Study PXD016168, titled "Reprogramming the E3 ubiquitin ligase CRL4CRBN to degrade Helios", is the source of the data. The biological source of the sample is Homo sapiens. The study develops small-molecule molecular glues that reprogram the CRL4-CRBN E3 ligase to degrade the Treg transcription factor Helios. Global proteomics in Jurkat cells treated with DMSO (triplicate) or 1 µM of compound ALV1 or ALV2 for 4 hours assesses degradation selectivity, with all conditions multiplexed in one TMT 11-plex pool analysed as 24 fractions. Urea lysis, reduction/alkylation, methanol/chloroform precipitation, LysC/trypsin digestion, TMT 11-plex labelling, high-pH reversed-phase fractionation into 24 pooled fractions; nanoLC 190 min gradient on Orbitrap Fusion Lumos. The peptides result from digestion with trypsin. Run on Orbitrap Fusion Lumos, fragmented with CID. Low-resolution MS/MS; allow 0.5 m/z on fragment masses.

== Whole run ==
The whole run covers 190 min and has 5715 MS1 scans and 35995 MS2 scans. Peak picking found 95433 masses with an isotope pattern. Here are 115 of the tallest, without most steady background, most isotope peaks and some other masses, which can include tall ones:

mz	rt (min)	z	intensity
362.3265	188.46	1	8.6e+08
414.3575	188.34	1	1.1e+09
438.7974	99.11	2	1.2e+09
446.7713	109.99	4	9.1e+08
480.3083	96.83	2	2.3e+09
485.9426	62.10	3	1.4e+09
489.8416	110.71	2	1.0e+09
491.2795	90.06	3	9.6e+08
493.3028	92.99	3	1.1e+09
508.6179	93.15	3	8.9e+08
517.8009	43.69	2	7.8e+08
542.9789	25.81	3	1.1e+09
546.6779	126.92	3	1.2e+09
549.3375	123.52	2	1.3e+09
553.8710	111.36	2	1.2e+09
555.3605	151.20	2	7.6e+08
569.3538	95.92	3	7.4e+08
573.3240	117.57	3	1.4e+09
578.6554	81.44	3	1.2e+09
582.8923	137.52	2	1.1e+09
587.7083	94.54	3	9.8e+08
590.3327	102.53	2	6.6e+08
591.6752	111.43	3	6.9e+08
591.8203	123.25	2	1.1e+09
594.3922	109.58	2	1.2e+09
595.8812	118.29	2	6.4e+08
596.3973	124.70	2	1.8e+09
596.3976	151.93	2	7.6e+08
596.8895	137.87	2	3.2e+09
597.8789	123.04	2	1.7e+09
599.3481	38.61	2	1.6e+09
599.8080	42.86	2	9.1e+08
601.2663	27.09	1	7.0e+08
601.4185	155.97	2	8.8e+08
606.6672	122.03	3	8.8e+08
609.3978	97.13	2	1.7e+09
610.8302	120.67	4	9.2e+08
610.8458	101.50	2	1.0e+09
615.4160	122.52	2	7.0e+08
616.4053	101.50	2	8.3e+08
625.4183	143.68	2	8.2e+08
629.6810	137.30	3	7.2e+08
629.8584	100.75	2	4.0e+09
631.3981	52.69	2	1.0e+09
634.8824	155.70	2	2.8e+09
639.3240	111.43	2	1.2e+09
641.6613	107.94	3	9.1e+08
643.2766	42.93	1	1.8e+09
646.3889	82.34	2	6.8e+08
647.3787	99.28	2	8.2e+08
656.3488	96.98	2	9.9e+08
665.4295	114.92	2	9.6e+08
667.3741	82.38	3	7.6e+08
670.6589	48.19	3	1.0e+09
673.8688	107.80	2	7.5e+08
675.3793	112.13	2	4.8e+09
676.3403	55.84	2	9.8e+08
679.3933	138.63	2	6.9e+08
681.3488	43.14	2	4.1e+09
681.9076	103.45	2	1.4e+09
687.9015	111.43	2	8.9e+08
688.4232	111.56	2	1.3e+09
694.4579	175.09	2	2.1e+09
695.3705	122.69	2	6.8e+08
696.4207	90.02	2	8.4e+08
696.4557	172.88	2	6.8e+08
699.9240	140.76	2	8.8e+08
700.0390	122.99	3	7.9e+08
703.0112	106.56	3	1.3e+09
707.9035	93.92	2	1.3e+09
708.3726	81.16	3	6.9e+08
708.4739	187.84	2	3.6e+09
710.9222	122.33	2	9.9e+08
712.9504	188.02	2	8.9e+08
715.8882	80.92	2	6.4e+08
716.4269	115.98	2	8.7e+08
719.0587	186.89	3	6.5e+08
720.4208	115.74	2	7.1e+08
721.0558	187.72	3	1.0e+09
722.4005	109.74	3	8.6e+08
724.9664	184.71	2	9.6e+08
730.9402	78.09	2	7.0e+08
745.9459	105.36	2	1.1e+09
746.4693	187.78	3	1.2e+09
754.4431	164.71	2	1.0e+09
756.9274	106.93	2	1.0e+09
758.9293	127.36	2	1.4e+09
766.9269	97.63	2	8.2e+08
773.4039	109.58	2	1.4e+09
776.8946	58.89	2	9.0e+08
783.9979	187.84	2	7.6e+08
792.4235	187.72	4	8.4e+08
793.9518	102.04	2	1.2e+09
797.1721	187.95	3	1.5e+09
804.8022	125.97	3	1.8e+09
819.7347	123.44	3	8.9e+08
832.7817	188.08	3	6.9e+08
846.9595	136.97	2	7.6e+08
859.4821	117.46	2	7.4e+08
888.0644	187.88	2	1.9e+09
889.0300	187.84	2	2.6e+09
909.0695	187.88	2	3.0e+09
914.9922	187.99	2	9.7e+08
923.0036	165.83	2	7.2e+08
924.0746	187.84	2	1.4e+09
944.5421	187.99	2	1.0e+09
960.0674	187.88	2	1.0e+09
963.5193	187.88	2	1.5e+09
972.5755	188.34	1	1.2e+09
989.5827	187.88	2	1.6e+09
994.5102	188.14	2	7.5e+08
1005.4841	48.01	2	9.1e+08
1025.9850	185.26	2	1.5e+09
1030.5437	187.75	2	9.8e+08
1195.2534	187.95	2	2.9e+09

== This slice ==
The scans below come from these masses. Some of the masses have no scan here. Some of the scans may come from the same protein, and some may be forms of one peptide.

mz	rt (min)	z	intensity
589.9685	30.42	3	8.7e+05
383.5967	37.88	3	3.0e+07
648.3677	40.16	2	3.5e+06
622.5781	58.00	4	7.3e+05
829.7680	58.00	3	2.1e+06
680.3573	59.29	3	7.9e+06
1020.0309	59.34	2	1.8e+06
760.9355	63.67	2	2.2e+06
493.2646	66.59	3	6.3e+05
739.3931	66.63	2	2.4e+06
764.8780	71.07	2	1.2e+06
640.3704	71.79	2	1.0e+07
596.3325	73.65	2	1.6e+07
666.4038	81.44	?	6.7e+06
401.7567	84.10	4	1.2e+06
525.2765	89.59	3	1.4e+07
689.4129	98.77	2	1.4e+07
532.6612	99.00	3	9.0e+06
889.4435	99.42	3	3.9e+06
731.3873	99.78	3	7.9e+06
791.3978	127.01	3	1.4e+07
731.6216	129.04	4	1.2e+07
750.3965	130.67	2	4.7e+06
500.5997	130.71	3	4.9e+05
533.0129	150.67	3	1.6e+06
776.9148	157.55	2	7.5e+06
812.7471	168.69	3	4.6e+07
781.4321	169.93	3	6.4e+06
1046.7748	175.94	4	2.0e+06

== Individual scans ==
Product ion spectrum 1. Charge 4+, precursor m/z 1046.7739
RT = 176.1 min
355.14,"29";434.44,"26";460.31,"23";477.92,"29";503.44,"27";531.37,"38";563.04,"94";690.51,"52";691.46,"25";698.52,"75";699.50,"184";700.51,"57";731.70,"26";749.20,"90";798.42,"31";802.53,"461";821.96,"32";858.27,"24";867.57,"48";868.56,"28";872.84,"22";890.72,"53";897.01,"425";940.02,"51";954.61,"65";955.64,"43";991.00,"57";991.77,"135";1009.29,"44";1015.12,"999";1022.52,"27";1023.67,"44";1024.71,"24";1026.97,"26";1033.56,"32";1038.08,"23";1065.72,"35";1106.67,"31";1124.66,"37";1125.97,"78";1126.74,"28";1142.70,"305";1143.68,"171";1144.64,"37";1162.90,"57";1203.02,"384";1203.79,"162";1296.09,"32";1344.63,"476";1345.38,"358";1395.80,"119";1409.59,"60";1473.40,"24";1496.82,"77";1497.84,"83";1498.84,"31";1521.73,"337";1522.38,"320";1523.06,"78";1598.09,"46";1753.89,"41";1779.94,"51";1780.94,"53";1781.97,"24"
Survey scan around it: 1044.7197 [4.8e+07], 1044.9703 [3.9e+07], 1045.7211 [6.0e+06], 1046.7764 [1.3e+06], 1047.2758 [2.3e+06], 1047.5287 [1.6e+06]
Peptide candidates: no confident match

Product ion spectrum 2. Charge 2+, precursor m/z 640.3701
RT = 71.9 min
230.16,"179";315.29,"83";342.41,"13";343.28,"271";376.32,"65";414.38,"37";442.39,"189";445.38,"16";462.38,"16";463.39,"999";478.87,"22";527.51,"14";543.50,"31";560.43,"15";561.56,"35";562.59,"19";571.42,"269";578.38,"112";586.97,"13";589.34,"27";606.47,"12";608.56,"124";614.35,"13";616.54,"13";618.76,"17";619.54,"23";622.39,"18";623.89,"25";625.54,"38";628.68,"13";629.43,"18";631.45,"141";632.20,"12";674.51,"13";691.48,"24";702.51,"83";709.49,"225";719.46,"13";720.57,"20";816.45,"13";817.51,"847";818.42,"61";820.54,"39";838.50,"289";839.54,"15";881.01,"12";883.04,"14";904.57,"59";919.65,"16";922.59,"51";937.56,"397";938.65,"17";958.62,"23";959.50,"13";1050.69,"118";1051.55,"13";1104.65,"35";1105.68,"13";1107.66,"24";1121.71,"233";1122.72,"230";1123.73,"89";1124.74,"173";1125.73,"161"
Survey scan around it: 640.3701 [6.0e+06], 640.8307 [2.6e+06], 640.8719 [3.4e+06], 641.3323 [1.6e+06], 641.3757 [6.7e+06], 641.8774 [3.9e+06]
Peptide candidates: {"[+229.1629]-LVEMDSK[+229.1629]": 0.99}
From: Superkiller complex protein 3 (SKIC3, Q6PGP7)
Interpreted peaks:
315.29	a1+
343.28	b1+
376.32	y1+
414.38	a2+
442.39	b2+
463.39	y2+
543.50	a3+
571.42	b3+
578.38	y3+
631.45	parent-H2O++
691.48	y4-H2O+
702.51	b4+
709.49	y4+
817.51	b5+
818.42	b5+ iso1
820.54	y5-H2O+
838.50	y5+
839.54	y5+ iso1
904.57	b6+
937.56	y6+
938.65	y6+ iso1

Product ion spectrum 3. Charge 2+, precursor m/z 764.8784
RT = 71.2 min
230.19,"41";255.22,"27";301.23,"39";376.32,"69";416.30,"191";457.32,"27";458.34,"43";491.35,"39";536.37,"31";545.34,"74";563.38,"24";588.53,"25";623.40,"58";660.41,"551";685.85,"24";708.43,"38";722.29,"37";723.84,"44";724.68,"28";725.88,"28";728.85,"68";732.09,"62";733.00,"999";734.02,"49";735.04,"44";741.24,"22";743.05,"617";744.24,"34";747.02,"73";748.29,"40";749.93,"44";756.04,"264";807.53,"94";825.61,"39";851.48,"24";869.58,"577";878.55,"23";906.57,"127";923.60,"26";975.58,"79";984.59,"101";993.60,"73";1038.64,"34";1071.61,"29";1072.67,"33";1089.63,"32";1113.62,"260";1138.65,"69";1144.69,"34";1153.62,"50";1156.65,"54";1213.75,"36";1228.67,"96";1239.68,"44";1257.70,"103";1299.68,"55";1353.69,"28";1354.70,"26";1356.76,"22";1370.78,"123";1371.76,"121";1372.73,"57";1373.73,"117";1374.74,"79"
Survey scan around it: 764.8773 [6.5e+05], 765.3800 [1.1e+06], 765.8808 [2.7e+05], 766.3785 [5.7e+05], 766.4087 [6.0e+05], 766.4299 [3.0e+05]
Peptide candidates: {"[+229.1629]-ADEDFVSYTPR": 0.99}
From: Paladin (PALD1, Q9ULE6)
Interpreted peaks:
255.22	y2-NH3+
301.23	b1+
416.30	b2+
536.37	y4+
545.34	b3+
623.40	y5+
660.41	b4+
756.04	parent-H2O++
807.53	b5+
851.48	y7-H2O+
869.58	y7+
878.55	a6+
906.57	b6+
975.58	b7-H2O+
984.59	y8+
993.60	b7+
1113.62	y9+
1138.65	b8-H2O+
1156.65	b8+
1228.67	y10+
1239.68	b9-H2O+
1257.70	b9+
1354.70	b10+

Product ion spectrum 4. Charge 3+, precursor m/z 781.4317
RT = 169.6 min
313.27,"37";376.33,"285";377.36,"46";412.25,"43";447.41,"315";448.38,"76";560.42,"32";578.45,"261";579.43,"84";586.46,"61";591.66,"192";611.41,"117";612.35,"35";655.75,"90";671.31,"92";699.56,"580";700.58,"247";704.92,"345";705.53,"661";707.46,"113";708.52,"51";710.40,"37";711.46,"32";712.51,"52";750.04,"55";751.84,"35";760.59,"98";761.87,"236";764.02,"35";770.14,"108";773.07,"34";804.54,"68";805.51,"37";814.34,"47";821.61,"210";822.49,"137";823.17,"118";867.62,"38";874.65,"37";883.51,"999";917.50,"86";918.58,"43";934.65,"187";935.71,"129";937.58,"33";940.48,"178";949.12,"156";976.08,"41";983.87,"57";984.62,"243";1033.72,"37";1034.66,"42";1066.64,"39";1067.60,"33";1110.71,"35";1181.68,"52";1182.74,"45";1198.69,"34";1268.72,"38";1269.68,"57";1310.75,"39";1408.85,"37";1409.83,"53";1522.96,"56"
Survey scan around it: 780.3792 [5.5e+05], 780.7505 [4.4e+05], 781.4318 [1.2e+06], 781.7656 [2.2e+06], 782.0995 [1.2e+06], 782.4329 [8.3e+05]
Peptide candidates: {"[+229.1629]-QDLLPADQAQVLNEMAK[+229.1629]": 0.99}
From: Protein TMED8 (TMED8, Q6PL24)
Interpreted peaks:
376.33	y1+
377.36	y1+ iso1
447.41	y2+
448.38	y2+ iso1
560.42	y3-H2O+
578.45	y3+
579.43	y3+ iso1
586.46	b3+
591.66	b9++
655.75	b10++
699.56	b4+
700.58	b4+ iso1
704.92	b11++
707.46	y4+
708.52	y4+ iso1
761.87	b12++
804.54	y5-NH3+
805.51	y5-NH3+ iso1
821.61	y5+
867.62	b6+
917.50	y6-NH3+
918.58	y6-NH3+ iso1
934.65	y6+
1033.72	y7+
1110.71	b8+
1181.68	b9+
1182.74	b9+ iso1
1408.85	b11+

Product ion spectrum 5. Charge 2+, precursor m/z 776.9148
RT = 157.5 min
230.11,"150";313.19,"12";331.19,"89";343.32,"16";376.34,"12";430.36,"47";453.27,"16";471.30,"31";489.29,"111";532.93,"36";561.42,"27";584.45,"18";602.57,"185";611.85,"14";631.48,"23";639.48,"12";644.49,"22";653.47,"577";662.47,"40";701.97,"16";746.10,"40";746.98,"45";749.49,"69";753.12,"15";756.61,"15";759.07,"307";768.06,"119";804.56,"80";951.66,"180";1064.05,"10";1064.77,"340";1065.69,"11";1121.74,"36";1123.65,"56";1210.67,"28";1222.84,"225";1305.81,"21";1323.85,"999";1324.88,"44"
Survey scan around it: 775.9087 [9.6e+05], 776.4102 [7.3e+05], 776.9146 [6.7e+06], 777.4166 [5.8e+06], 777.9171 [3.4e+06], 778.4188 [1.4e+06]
Peptide candidates: {"[+229.1629]-LSPGGYFIGTTPN": 0.99}
From: mRNA cap guanine-N(7) methyltransferase (RNMT, O43148)
Interpreted peaks:
230.11	y2+
331.19	y3+
343.32	b1+
430.36	b2+
471.30	y5-H2O+
489.29	y5+
602.57	y6+
749.49	y7+
768.06	parent-H2O++
804.56	b6+
951.66	b7+
1064.77	b8+
1065.69	b8+ iso1
1121.74	b9+
1123.65	y11+
1210.67	y12+
1222.84	b10+
1305.81	b11-H2O+
1323.85	b11+
1324.88	b11+ iso1

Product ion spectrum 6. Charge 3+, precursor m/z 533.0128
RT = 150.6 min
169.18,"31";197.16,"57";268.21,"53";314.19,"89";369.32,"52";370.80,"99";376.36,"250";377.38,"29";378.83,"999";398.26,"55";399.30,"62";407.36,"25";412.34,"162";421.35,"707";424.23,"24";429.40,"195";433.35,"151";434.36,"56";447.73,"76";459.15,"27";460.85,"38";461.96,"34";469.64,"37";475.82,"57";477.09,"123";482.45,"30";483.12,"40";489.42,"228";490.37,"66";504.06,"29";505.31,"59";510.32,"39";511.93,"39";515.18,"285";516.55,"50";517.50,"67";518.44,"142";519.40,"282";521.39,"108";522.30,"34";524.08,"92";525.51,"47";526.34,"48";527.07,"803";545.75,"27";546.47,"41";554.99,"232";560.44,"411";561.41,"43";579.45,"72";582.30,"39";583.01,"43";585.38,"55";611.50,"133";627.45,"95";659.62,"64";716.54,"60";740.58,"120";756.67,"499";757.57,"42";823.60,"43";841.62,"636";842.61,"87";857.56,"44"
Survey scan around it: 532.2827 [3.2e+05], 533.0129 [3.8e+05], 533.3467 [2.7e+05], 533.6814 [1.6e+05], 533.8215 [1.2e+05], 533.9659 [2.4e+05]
Peptide candidates: {"[+229.1629]-FLHLTPVAIK[+229.1629]": 0.99}
From: Small ribosomal subunit protein mS35 (MRPS35, P82673)
Interpreted peaks:
314.19	b3++
370.80	b4++
376.36	y1+
378.83	y5++
412.34	b5-H2O++
421.35	b5++
429.40	y6++
477.09	y7-H2O++
489.42	y2+
519.40	b7++
527.07	parent-H2O+++
560.44	y3+
561.41	y3+ iso1
627.45	b3+
659.62	y4+
740.58	b4+
756.67	y5+
757.57	y5+ iso1
823.60	b5-H2O+
841.62	b5+
842.61	b5+ iso1
857.56	y6+

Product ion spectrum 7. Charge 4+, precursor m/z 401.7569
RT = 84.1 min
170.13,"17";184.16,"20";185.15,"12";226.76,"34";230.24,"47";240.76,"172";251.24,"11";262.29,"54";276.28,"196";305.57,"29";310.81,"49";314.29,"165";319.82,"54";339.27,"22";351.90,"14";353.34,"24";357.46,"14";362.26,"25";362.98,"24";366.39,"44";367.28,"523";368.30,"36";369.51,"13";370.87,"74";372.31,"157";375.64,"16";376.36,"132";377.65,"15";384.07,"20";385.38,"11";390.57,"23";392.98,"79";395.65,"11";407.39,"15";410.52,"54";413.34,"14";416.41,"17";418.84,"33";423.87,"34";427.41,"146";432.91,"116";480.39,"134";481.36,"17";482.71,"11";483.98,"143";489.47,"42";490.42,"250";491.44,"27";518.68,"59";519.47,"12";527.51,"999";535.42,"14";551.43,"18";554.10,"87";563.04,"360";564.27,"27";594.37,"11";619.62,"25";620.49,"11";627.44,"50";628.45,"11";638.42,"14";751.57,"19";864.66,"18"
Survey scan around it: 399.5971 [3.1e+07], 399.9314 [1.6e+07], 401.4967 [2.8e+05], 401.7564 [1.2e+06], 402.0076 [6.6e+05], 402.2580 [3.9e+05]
Peptide candidates: {"[+229.1629]-HLASLLLHNK[+229.1629]": 0.99}
From: DDB1- and CUL4-associated factor 1 (DCAF1, Q9Y4B6)
Interpreted peaks:
184.16	b1++
240.76	b2++
276.28	b3++
314.29	y3++
319.82	b4++
339.27	a1+
367.28	b1+
368.30	b1+ iso1
370.87	y4++
372.31	b8+++
376.36	y1+
423.87	b6-H2O++
427.41	y5++
432.91	b6++
480.39	b2+
481.36	b2+ iso1
483.98	y6++
489.47	b7++
490.42	y2+
491.44	y2+ iso1
527.51	y7++
554.10	y8-H2O++
563.04	y8++
619.62	y9++
627.44	y3+
628.45	y3+ iso1
751.57	b5+

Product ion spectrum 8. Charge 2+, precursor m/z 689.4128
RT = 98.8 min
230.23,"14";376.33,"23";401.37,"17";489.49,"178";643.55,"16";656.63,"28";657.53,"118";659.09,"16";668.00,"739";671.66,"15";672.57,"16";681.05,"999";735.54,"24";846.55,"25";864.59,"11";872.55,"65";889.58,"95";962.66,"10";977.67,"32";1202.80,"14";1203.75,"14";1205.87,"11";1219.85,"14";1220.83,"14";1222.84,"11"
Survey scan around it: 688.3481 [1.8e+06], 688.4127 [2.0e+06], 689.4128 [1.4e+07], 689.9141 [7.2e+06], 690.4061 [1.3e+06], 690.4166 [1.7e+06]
Peptide candidates: {"[+229.1629]-SVINMDIK[+229.1629]": 0.95}
From: Protein ECT2 (ECT2, Q9H8V3)
Interpreted peaks:
376.33	y1+
489.49	y2+
643.55	b4+
735.54	y4+
872.55	b6-NH3+
889.58	b6+

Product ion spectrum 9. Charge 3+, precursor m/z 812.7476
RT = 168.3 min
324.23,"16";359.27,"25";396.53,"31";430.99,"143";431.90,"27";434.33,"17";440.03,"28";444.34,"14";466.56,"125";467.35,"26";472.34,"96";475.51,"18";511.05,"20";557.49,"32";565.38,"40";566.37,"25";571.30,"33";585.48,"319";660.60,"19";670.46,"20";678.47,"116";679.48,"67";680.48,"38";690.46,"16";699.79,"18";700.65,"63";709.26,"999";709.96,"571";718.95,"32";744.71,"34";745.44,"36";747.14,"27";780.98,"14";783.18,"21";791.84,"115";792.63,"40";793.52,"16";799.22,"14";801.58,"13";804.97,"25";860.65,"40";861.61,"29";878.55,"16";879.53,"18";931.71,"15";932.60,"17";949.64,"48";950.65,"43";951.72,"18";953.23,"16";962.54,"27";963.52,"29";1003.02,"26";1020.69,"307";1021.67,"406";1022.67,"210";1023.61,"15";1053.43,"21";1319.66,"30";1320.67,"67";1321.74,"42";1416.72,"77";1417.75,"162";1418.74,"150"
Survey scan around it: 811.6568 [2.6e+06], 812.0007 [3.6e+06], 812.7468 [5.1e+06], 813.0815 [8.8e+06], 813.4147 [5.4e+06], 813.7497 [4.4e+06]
Peptide candidates: {"[+229.1629]-GMFLISAAPPEMYEVHTASR": 0.99}
From: Rho guanine nucleotide exchange factor 2 (ARHGEF2, Q92974)
Interpreted peaks:
430.99	b6-H2O++
434.33	y4+
565.38	b3+
571.30	y5+
670.46	y6+
678.47	b4+
679.48	b4+ iso1
709.26	y12++
744.71	y13++
860.65	b6-H2O+
878.55	b6+
949.64	b7+
962.54	y8+
1020.69	b8+
1319.66	y11+
1416.72	y12+

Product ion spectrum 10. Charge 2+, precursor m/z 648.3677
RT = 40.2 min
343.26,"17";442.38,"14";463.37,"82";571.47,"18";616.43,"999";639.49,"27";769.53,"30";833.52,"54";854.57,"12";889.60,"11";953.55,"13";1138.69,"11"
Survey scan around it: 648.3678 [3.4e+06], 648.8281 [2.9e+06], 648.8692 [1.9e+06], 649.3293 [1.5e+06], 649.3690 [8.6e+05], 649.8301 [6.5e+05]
Compared with scan 2, the neutral mass is about 16.00 Da heavier. The peaks in common include that scan's b2+, b3+ and y2+. Shifted by that mass: that scan's b5+ to 833.52, y6+ to 953.55.
Peptide candidates: {"[+229.1629]-LVEM[+15.9949]DSK[+229.1629]": 0.90}
From: Superkiller complex protein 3 (SKIC3, Q6PGP7)
Interpreted peaks:
442.38	b2+
463.37	y2+
571.47	b3+
639.49	parent-H2O++
833.52	b5+
953.55	y6+

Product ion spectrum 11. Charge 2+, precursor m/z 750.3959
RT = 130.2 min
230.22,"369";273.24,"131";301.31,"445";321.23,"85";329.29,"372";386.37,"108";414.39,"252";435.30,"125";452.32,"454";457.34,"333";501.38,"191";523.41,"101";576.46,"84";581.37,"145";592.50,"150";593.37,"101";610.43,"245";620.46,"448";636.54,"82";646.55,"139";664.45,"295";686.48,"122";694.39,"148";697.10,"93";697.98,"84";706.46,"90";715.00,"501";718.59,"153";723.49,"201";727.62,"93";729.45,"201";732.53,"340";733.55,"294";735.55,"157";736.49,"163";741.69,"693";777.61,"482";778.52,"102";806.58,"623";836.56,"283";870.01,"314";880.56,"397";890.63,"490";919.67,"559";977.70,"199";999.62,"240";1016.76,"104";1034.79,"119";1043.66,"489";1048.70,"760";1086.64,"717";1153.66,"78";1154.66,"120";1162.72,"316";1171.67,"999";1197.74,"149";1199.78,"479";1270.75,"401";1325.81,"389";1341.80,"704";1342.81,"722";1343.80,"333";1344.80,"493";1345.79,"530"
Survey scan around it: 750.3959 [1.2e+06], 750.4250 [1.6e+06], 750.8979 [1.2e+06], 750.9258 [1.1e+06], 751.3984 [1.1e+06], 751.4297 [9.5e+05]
Peptide candidates: {"[+229.1629]-VQYWIENYR": 0.99}
From: GATOR2 complex protein MIOS (MIOS, Q9NXC5)
Interpreted peaks:
301.31	a1+
321.23	y2-NH3+
329.29	b1+
435.30	y3-NH3+
452.32	y3+
457.34	b2+
581.37	y4+
592.50	a3+
620.46	b3+
694.39	y5+
741.69	parent-H2O++
806.58	b4+
880.56	y6+
919.67	b5+
1043.66	y7+
1048.70	b6+
1153.66	y8-H2O+
1154.66	y8-NH3+
1162.72	b7+
1171.67	y8+
1325.81	b8+

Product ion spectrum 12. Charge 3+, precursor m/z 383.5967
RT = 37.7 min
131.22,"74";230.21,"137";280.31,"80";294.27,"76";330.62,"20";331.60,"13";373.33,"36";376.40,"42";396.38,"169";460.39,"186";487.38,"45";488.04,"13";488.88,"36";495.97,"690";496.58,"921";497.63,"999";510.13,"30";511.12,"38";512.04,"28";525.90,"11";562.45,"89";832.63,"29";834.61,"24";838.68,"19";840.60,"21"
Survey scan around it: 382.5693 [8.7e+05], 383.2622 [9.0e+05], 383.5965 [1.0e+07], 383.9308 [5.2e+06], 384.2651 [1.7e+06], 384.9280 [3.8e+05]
Peptide candidates: no reliable match

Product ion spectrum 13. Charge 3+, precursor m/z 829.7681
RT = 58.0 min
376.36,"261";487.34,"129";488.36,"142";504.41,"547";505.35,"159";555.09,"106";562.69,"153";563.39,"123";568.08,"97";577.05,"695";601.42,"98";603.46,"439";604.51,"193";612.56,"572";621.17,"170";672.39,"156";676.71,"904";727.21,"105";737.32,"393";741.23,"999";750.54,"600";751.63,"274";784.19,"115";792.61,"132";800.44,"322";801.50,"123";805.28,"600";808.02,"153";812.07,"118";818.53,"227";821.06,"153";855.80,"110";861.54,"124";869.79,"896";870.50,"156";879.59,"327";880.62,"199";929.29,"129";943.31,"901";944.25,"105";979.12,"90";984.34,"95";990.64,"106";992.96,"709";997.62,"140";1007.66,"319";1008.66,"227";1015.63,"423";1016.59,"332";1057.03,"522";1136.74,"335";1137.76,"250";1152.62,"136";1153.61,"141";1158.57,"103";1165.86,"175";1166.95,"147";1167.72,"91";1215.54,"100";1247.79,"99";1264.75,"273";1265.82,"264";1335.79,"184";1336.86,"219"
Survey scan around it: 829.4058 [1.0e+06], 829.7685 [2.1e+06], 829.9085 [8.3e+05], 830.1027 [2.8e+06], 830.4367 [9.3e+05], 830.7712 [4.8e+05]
Peptide candidates: {"[+229.1629]-EELAQSQHAQEQEFVQK[+229.1629]": 0.99}
From: STE20-like serine/threonine-protein kinase (SLK, Q9H2G2)
Interpreted peaks:
376.36	y1+
487.34	y2-NH3+
488.36	b2+
504.41	y2+
505.35	y2+ iso1
568.08	b8-H2O++
577.05	b8++
601.42	b3+
603.46	y3+
604.51	y3+ iso1
612.56	b9++
672.39	b4+
676.71	b10++
737.32	y10++
741.23	b11++
750.54	y4+
751.63	y4+ iso1
800.44	b5+
801.50	b5+ iso1
805.28	b12++
861.54	y5-H2O+
869.79	b13++
870.50	b6-NH3+
879.59	y5+
880.62	y5+ iso1
943.31	b14++
990.64	y6-NH3+
992.96	b15++
997.62	b7-H2O+
1007.66	y6+
1008.66	y6+ iso1
1015.63	b7+
1016.59	b7+ iso1
1136.74	y7+
1137.76	y7+ iso1
1152.62	b8+
1264.75	y8+
1265.82	y8+ iso1
1335.79	y9+

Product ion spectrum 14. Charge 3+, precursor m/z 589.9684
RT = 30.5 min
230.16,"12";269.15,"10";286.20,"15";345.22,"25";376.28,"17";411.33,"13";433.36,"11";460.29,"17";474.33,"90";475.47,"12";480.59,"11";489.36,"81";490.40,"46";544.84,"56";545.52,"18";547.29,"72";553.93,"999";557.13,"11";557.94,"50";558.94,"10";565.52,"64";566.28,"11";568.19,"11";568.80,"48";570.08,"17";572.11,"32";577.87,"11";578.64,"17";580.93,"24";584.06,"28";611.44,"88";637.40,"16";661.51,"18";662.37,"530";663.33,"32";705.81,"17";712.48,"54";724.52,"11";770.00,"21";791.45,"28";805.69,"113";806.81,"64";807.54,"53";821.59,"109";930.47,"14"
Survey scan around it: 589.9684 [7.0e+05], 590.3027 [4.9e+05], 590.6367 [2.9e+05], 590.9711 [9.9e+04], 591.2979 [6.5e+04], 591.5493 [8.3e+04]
Peptide candidates: {"[+229.1629]-DSDDERPSFGGK[+229.1629]": 0.99}
From: Tuftelin-interacting protein 11 (TFIP11, Q9UBB9)
Interpreted peaks:
345.22	b1+
474.33	b6++
489.36	y7++
544.84	y8-H2O++
547.29	b3+
553.93	y8++
584.06	parent-H2O+++
611.44	y9++
662.37	b4+
663.33	b4+ iso1
712.48	y11++
791.45	b5+
821.59	y6+

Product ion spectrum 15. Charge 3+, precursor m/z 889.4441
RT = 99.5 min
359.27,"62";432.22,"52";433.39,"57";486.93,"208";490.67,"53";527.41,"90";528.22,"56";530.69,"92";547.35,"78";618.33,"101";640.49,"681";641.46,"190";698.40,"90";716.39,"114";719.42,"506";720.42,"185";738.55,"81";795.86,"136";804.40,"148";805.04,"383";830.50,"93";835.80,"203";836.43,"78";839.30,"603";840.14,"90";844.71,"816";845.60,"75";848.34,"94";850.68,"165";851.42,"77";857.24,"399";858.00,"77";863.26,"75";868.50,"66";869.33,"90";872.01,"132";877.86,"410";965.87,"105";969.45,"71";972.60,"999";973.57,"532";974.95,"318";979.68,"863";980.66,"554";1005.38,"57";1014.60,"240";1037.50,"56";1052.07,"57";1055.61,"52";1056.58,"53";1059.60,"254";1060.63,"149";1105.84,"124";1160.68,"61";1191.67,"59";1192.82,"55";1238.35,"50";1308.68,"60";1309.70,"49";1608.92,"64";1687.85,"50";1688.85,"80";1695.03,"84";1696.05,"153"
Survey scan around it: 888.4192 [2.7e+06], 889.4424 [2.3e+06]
Peptide candidates: {"[+229.1629]-EPALPLEPDSGGNTSPGVTAN[+0.9840]GEAR": 0.95}
From: Rho guanine nucleotide exchange factor 2 (ARHGEF2, Q92974)
Interpreted peaks:
359.27	b1+
432.22	y4+
486.93	y10++
527.41	b3+
530.69	y11++
547.35	y5+
618.33	y6+
640.49	b4+
641.46	b4+ iso1
719.42	y7+
720.42	y7+ iso1
738.55	y16++
795.86	y17++
804.40	b14++
839.30	b15-H2O++
844.71	y18++
848.34	b15++
850.68	b6+
965.87	y20++ or b18-H2O++
972.60	y10+
973.57	y10+ iso1
974.95	b18++
979.68	b7+
980.66	b7+ iso1
1059.60	y11+
1160.68	y12+
1191.67	b9+
1192.82	b9+ iso1
1687.85	y18+
1695.03	b15+

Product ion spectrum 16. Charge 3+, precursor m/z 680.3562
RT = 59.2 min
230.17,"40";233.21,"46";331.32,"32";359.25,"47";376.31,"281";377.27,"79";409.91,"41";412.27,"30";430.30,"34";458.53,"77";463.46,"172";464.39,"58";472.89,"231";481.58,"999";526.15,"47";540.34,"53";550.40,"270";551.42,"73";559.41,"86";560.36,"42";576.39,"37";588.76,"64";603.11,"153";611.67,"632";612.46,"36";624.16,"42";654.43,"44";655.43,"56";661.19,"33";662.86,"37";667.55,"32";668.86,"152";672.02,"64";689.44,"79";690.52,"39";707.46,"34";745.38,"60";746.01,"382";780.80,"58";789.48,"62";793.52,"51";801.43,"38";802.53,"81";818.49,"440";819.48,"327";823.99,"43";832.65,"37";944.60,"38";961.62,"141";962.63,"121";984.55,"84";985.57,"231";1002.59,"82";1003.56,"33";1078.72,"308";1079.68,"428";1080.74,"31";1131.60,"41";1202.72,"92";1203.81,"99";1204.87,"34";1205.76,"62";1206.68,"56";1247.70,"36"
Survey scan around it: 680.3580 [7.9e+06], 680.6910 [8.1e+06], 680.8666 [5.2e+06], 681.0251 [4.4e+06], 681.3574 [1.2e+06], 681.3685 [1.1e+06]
Peptide candidates: {"[+229.1629]-M[+15.9949]QALEPYPANESSK[+229.1629]": 0.99}
From: mRNA cap guanine-N(7) methyltransferase (RNMT, O43148)
Interpreted peaks:
376.31	y1+
463.46	y2+
464.39	y2+ iso1
481.58	y7++
550.40	y3+
551.42	y3+ iso1
559.41	b3-NH3+
560.36	b3-NH3+ iso1
576.39	b3+
611.67	y9++
672.02	b10-H2O++
689.44	b4+
690.52	b4+ iso1
745.38	b11++
793.52	y5+
801.43	b5-NH3+
818.49	b5+
961.62	y7+
1078.72	b7+

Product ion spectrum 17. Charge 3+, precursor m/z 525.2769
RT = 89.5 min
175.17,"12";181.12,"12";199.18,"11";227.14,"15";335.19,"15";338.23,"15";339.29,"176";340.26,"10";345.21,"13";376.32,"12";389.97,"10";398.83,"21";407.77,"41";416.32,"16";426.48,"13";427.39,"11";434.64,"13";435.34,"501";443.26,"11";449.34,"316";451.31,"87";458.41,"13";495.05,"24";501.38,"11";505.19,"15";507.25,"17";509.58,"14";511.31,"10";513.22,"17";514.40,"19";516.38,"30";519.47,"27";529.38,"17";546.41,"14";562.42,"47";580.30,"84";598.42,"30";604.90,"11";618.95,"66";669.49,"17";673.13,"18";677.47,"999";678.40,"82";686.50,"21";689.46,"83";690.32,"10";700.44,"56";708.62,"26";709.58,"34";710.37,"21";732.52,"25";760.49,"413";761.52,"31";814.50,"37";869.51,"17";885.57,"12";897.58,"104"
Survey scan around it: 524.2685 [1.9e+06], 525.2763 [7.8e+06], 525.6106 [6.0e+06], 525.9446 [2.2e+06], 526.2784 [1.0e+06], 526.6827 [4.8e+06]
Peptide candidates: {"[+229.1629]-WLC[+57.0215]AHPELYR": 0.99}
From: Paladin (PALD1, Q9ULE6)
Interpreted peaks:
339.29	y5++
398.83	y6-H2O++
407.77	y6++
449.34	b5++
451.31	y3+
519.47	parent-H2O+++
580.30	y4+
618.95	b8++
677.47	y5+
678.40	y5+ iso1
689.46	b3+
690.32	b3+ iso1
700.44	b9++
732.52	a4+
760.49	b4+
761.52	b4+ iso1
814.50	y6+
897.58	b5+

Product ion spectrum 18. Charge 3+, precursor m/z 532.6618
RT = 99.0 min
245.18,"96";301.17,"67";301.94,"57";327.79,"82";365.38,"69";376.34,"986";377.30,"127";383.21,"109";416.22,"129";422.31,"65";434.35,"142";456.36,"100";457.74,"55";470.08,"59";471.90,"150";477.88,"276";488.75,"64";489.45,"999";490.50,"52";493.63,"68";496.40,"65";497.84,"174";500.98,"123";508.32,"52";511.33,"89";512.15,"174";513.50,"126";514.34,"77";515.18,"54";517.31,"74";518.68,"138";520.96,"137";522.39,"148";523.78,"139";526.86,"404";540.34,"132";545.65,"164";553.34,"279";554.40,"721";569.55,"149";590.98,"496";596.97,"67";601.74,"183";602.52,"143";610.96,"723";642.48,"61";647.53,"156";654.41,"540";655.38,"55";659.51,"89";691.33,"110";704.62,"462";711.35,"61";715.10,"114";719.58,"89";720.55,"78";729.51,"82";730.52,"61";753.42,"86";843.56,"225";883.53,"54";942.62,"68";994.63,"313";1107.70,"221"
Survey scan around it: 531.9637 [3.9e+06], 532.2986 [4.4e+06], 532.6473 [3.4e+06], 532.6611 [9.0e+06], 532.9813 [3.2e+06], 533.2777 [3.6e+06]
Peptide candidates: {"TSNLLLSHAGILK[+229.1629]": 0.99}
From: Cyclin-dependent kinase 11B (CDK11B, P21127) (or a close relative)
Interpreted peaks:
365.38	b7++
376.34	y1+
377.30	y1+ iso1
416.22	b4+
477.88	y7++
489.45	y2+
490.50	y2+ iso1
497.84	b10++
511.33	b5-H2O+
526.86	parent-H2O+++
554.40	b11++
590.98	y9++
602.52	y3+
610.96	b12++
642.48	b6+
647.53	y10++
659.51	y4+
704.62	y11++
729.51	b7+
994.63	b10+
1107.70	b11+

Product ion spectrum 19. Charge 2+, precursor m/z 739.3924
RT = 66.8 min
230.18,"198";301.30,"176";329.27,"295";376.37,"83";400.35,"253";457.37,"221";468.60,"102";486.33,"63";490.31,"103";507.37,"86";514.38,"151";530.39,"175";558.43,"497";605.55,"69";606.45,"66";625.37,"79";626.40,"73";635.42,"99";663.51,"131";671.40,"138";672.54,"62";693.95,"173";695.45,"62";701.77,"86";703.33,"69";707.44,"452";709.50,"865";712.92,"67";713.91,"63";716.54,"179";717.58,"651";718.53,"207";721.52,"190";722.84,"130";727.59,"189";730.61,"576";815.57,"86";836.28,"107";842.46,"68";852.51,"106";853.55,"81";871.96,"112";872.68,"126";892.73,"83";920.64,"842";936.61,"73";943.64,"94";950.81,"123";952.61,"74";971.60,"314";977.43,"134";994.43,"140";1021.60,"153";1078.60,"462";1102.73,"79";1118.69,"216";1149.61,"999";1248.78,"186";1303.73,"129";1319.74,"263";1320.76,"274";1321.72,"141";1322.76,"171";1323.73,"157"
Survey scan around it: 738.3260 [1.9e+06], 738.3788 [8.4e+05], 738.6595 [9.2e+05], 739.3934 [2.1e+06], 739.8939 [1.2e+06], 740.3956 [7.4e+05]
Peptide candidates: {"[+229.1629]-VAGTPC[+57.0215]GVFGQR": 0.99}
From: Rho GTPase-activating protein 25 (ARHGAP25, P42331)
Interpreted peaks:
301.30	a1+
329.27	b1+
400.35	b2+
457.37	b3+
490.31	y4-NH3+
507.37	y4+
530.39	a4+
558.43	b4+
606.45	y5+
663.51	y6+
730.61	parent-H2O++
815.57	b6+
920.64	y8+
943.64	a8+
971.60	b8+
1021.60	y9+
1078.60	y10+
1118.69	b9+
1149.61	y11+
1303.73	b11+

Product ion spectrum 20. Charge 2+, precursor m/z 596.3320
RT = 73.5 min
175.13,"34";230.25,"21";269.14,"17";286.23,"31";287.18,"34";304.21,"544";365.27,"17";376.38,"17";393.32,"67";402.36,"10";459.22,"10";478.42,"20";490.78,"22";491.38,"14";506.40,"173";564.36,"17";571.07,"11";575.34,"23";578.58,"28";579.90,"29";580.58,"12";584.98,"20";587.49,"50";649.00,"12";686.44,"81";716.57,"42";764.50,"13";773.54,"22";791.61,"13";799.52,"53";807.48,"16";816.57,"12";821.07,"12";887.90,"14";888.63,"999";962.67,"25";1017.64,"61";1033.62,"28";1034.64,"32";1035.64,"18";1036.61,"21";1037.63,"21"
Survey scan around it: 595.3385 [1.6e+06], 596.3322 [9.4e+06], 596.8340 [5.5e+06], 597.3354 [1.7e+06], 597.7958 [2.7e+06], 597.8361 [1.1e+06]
Peptide candidates: {"[+229.1629]-YLPLGDER": 0.99}
From: Protein ECT2 (ECT2, Q9H8V3)
Interpreted peaks:
175.13	y1+
287.18	y2-NH3+
304.21	y2+
393.32	b1+
478.42	a2+
506.40	b2+
575.34	a3+
587.49	parent-H2O++
686.44	y6+
716.57	b4+
773.54	b5+
799.52	y7+
888.63	b6+
1017.64	b7+

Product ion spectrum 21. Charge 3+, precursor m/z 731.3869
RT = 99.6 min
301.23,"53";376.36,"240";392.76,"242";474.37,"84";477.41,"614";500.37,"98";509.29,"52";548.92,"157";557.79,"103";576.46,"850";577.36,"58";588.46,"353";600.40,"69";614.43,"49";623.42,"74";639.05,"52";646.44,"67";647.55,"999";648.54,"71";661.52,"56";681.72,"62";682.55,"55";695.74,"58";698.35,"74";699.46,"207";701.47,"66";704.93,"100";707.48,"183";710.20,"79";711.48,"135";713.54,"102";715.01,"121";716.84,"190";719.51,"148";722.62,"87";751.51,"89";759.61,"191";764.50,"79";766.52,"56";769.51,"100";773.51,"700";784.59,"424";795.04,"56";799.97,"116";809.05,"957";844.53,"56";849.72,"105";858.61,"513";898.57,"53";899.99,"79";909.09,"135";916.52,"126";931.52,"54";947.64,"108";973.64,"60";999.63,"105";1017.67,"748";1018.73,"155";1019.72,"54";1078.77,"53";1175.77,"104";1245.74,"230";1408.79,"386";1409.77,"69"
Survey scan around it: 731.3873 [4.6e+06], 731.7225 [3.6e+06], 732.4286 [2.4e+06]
Peptide candidates: {"[+229.1629]-TYSTSFTPMYHAVTK[+229.1629]": 0.99}
From: Glutathione reductase, mitochondrial (GSR, P00390)
Interpreted peaks:
376.36	y1+
392.76	y8+++ or y5++
474.37	y6++
477.41	y2+
500.37	b7-H2O++
509.29	b7++
548.92	b8-H2O++
557.79	b8++
576.46	y3+
577.36	y3+ iso1
588.46	y8++
614.43	b9-H2O++
623.42	b9++
639.05	y9++
647.55	y4+
648.54	y4+ iso1
704.93	b10++
751.51	b5-H2O+
764.50	b11-H2O++
766.52	y5-H2O+
769.51	b5+
773.51	b11++
784.59	y5+
799.97	b12-H2O++
809.05	b12++
858.61	b13++
898.57	b6-H2O+
899.99	b14-H2O++
909.09	b14++
916.52	b6+
931.52	y14++
947.64	y6+
999.63	b7-H2O+
1017.67	b7+
1018.73	b7+ iso1
1078.77	y7+
1175.77	y8+
1245.74	b9+
1408.79	b10+
1409.77	b10+ iso1

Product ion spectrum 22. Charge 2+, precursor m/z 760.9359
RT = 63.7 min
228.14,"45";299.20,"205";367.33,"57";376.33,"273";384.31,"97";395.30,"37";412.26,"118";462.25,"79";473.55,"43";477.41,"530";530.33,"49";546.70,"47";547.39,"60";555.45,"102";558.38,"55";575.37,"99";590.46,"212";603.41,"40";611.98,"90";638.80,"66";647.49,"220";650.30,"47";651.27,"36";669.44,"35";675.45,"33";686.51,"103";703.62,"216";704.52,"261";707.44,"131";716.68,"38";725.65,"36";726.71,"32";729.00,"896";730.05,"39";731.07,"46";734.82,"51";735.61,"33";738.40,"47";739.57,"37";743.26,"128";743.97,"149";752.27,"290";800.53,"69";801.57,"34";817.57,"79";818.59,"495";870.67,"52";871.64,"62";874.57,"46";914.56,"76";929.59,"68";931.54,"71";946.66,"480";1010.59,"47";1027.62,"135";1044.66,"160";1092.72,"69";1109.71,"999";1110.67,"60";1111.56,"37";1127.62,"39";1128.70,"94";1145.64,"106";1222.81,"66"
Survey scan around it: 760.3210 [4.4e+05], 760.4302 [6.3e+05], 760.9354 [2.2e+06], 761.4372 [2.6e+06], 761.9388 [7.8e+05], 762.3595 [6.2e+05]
Peptide candidates: {"LNAIYQNNLTK[+229.1629]": 0.99}
From: Glutathione reductase, mitochondrial (GSR, P00390)
Interpreted peaks:
228.14	b2+
299.20	b3+
376.33	y1+
384.31	a4+
395.30	b4-NH3+
412.26	b4+
477.41	y2+
547.39	a5+
555.45	y7++
558.38	b5-NH3+
575.37	b5+
590.46	y3+
611.98	y8++
647.49	y9++
675.45	a6+
686.51	y4-H2O+ or b6-NH3+
704.52	y4+
752.27	parent-H2O++
817.57	b7+
818.59	y5+
914.56	b8-NH3+
929.59	y6-NH3+
931.54	b8+
946.66	y6+
1027.62	b9-NH3+
1044.66	b9+
1092.72	y7-NH3+
1109.71	y7+
1110.67	y7+ iso1
1127.62	b10-H2O+
1128.70	b10-NH3+
1145.64	b10+
1222.81	y8+

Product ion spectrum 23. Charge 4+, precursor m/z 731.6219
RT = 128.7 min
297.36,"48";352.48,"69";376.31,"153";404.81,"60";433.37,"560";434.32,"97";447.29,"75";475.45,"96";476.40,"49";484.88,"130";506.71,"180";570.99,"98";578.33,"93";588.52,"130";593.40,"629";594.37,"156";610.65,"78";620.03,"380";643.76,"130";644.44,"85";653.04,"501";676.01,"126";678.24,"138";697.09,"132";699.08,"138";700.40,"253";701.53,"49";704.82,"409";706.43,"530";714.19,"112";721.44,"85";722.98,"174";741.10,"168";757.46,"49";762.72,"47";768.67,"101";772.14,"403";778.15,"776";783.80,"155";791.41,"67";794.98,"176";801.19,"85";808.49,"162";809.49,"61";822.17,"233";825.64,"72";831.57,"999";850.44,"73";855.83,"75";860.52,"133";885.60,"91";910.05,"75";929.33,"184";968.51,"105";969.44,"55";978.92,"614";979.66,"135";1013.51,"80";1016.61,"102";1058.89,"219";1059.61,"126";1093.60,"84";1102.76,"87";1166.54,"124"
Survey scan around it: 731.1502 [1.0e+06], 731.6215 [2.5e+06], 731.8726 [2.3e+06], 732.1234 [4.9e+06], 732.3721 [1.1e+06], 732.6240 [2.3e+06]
Peptide candidates: {"[+229.1629]-YLVALGHAYHPEEFVC[+57.0215]SQC[+57.0215]GK[+229.1629]": 0.99}
From: PDZ and LIM domain protein 7 (PDLIM7, Q9NR12)
Interpreted peaks:
297.36	y3++
376.31	y1+
404.81	y5++
433.37	y2+
434.32	y2+ iso1
484.88	y6++ or b11+++
570.99	b13+++
593.40	y3+
594.37	y3+ iso1
620.03	b14+++
653.04	b15+++
678.24	b10++
706.43	b16+++
721.44	y4+
778.15	b18+++
791.41	y5-NH3+
808.49	y5+
809.49	y5+ iso1
855.83	b13++
929.33	b14++
968.51	y6+
969.44	y6+ iso1
978.92	b15++
1058.89	b16++ or y16-H2O++

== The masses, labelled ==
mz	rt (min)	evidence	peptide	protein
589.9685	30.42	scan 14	[+229.1629]-DSDDERPSFGGK[+229.1629]	TFIP11
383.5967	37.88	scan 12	not assigned	-
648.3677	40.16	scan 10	[+229.1629]-LVEM[+15.9949]DSK[+229.1629]	SKIC3
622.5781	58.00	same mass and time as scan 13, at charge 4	[+229.1629]-EELAQSQHAQEQEFVQK[+229.1629]	SLK
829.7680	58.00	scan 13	[+229.1629]-EELAQSQHAQEQEFVQK[+229.1629]	SLK
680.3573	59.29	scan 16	[+229.1629]-M[+15.9949]QALEPYPANESSK[+229.1629]	RNMT
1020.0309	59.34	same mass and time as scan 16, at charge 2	[+229.1629]-M[+15.9949]QALEPYPANESSK[+229.1629]	RNMT
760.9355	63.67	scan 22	LNAIYQNNLTK[+229.1629]	GSR
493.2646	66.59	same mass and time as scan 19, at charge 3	[+229.1629]-VAGTPC[+57.0215]GVFGQR	ARHGAP25
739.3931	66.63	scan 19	[+229.1629]-VAGTPC[+57.0215]GVFGQR	ARHGAP25
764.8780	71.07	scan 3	[+229.1629]-ADEDFVSYTPR	PALD1
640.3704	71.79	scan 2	[+229.1629]-LVEMDSK[+229.1629]	SKIC3
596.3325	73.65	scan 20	[+229.1629]-YLPLGDER	ECT2
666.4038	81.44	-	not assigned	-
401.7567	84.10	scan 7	[+229.1629]-HLASLLLHNK[+229.1629]	DCAF1
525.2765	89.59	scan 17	[+229.1629]-WLC[+57.0215]AHPELYR	PALD1
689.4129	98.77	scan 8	[+229.1629]-SVINMDIK[+229.1629]	ECT2
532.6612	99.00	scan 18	TSNLLLSHAGILK[+229.1629]	CDK11B (or a close relative)
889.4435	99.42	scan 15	[+229.1629]-EPALPLEPDSGGNTSPGVTAN[+0.9840]GEAR	ARHGEF2
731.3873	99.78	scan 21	[+229.1629]-TYSTSFTPMYHAVTK[+229.1629]	GSR
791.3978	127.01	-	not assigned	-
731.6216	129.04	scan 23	[+229.1629]-YLVALGHAYHPEEFVC[+57.0215]SQC[+57.0215]GK[+229.1629]	PDLIM7
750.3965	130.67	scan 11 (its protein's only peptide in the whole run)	[+229.1629]-VQYWIENYR	MIOS (rests on one peptide)
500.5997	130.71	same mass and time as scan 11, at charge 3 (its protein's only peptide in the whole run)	[+229.1629]-VQYWIENYR	MIOS (rests on one peptide)
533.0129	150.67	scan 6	[+229.1629]-FLHLTPVAIK[+229.1629]	MRPS35
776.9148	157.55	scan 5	[+229.1629]-LSPGGYFIGTTPN	RNMT
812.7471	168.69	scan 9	[+229.1629]-GMFLISAAPPEMYEVHTASR	ARHGEF2
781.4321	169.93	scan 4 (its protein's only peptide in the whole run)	[+229.1629]-QDLLPADQAQVLNEMAK[+229.1629]	TMED8 (rests on one peptide)
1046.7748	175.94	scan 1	not assigned	-

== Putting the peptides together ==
- Scans 3 and 17: 2 peptides of Paladin (PALD1, Q9ULE6). These scans cover residues 173-183 and 453-462 of its 856 residues.
- Scans 5 and 16: 2 peptides of mRNA cap guanine-N(7) methyltransferase (RNMT, O43148). These scans cover residues 308-320 and 415-428 of its 476 residues.
- Scans 8 and 20: 2 peptides of Protein ECT2 (ECT2, Q9H8V3). These scans cover residues 97-104 and 300-307 of its 914 residues.
- Scans 9 and 15: 2 peptides of Rho guanine nucleotide exchange factor 2 (ARHGEF2, Q92974). These scans cover residues 537-556 and 682-706 of its 986 residues.
- Scans 21 and 22: 2 peptides of Glutathione reductase, mitochondrial (GSR, P00390). These scans cover residues 154-164 and 442-456 of its 522 residues.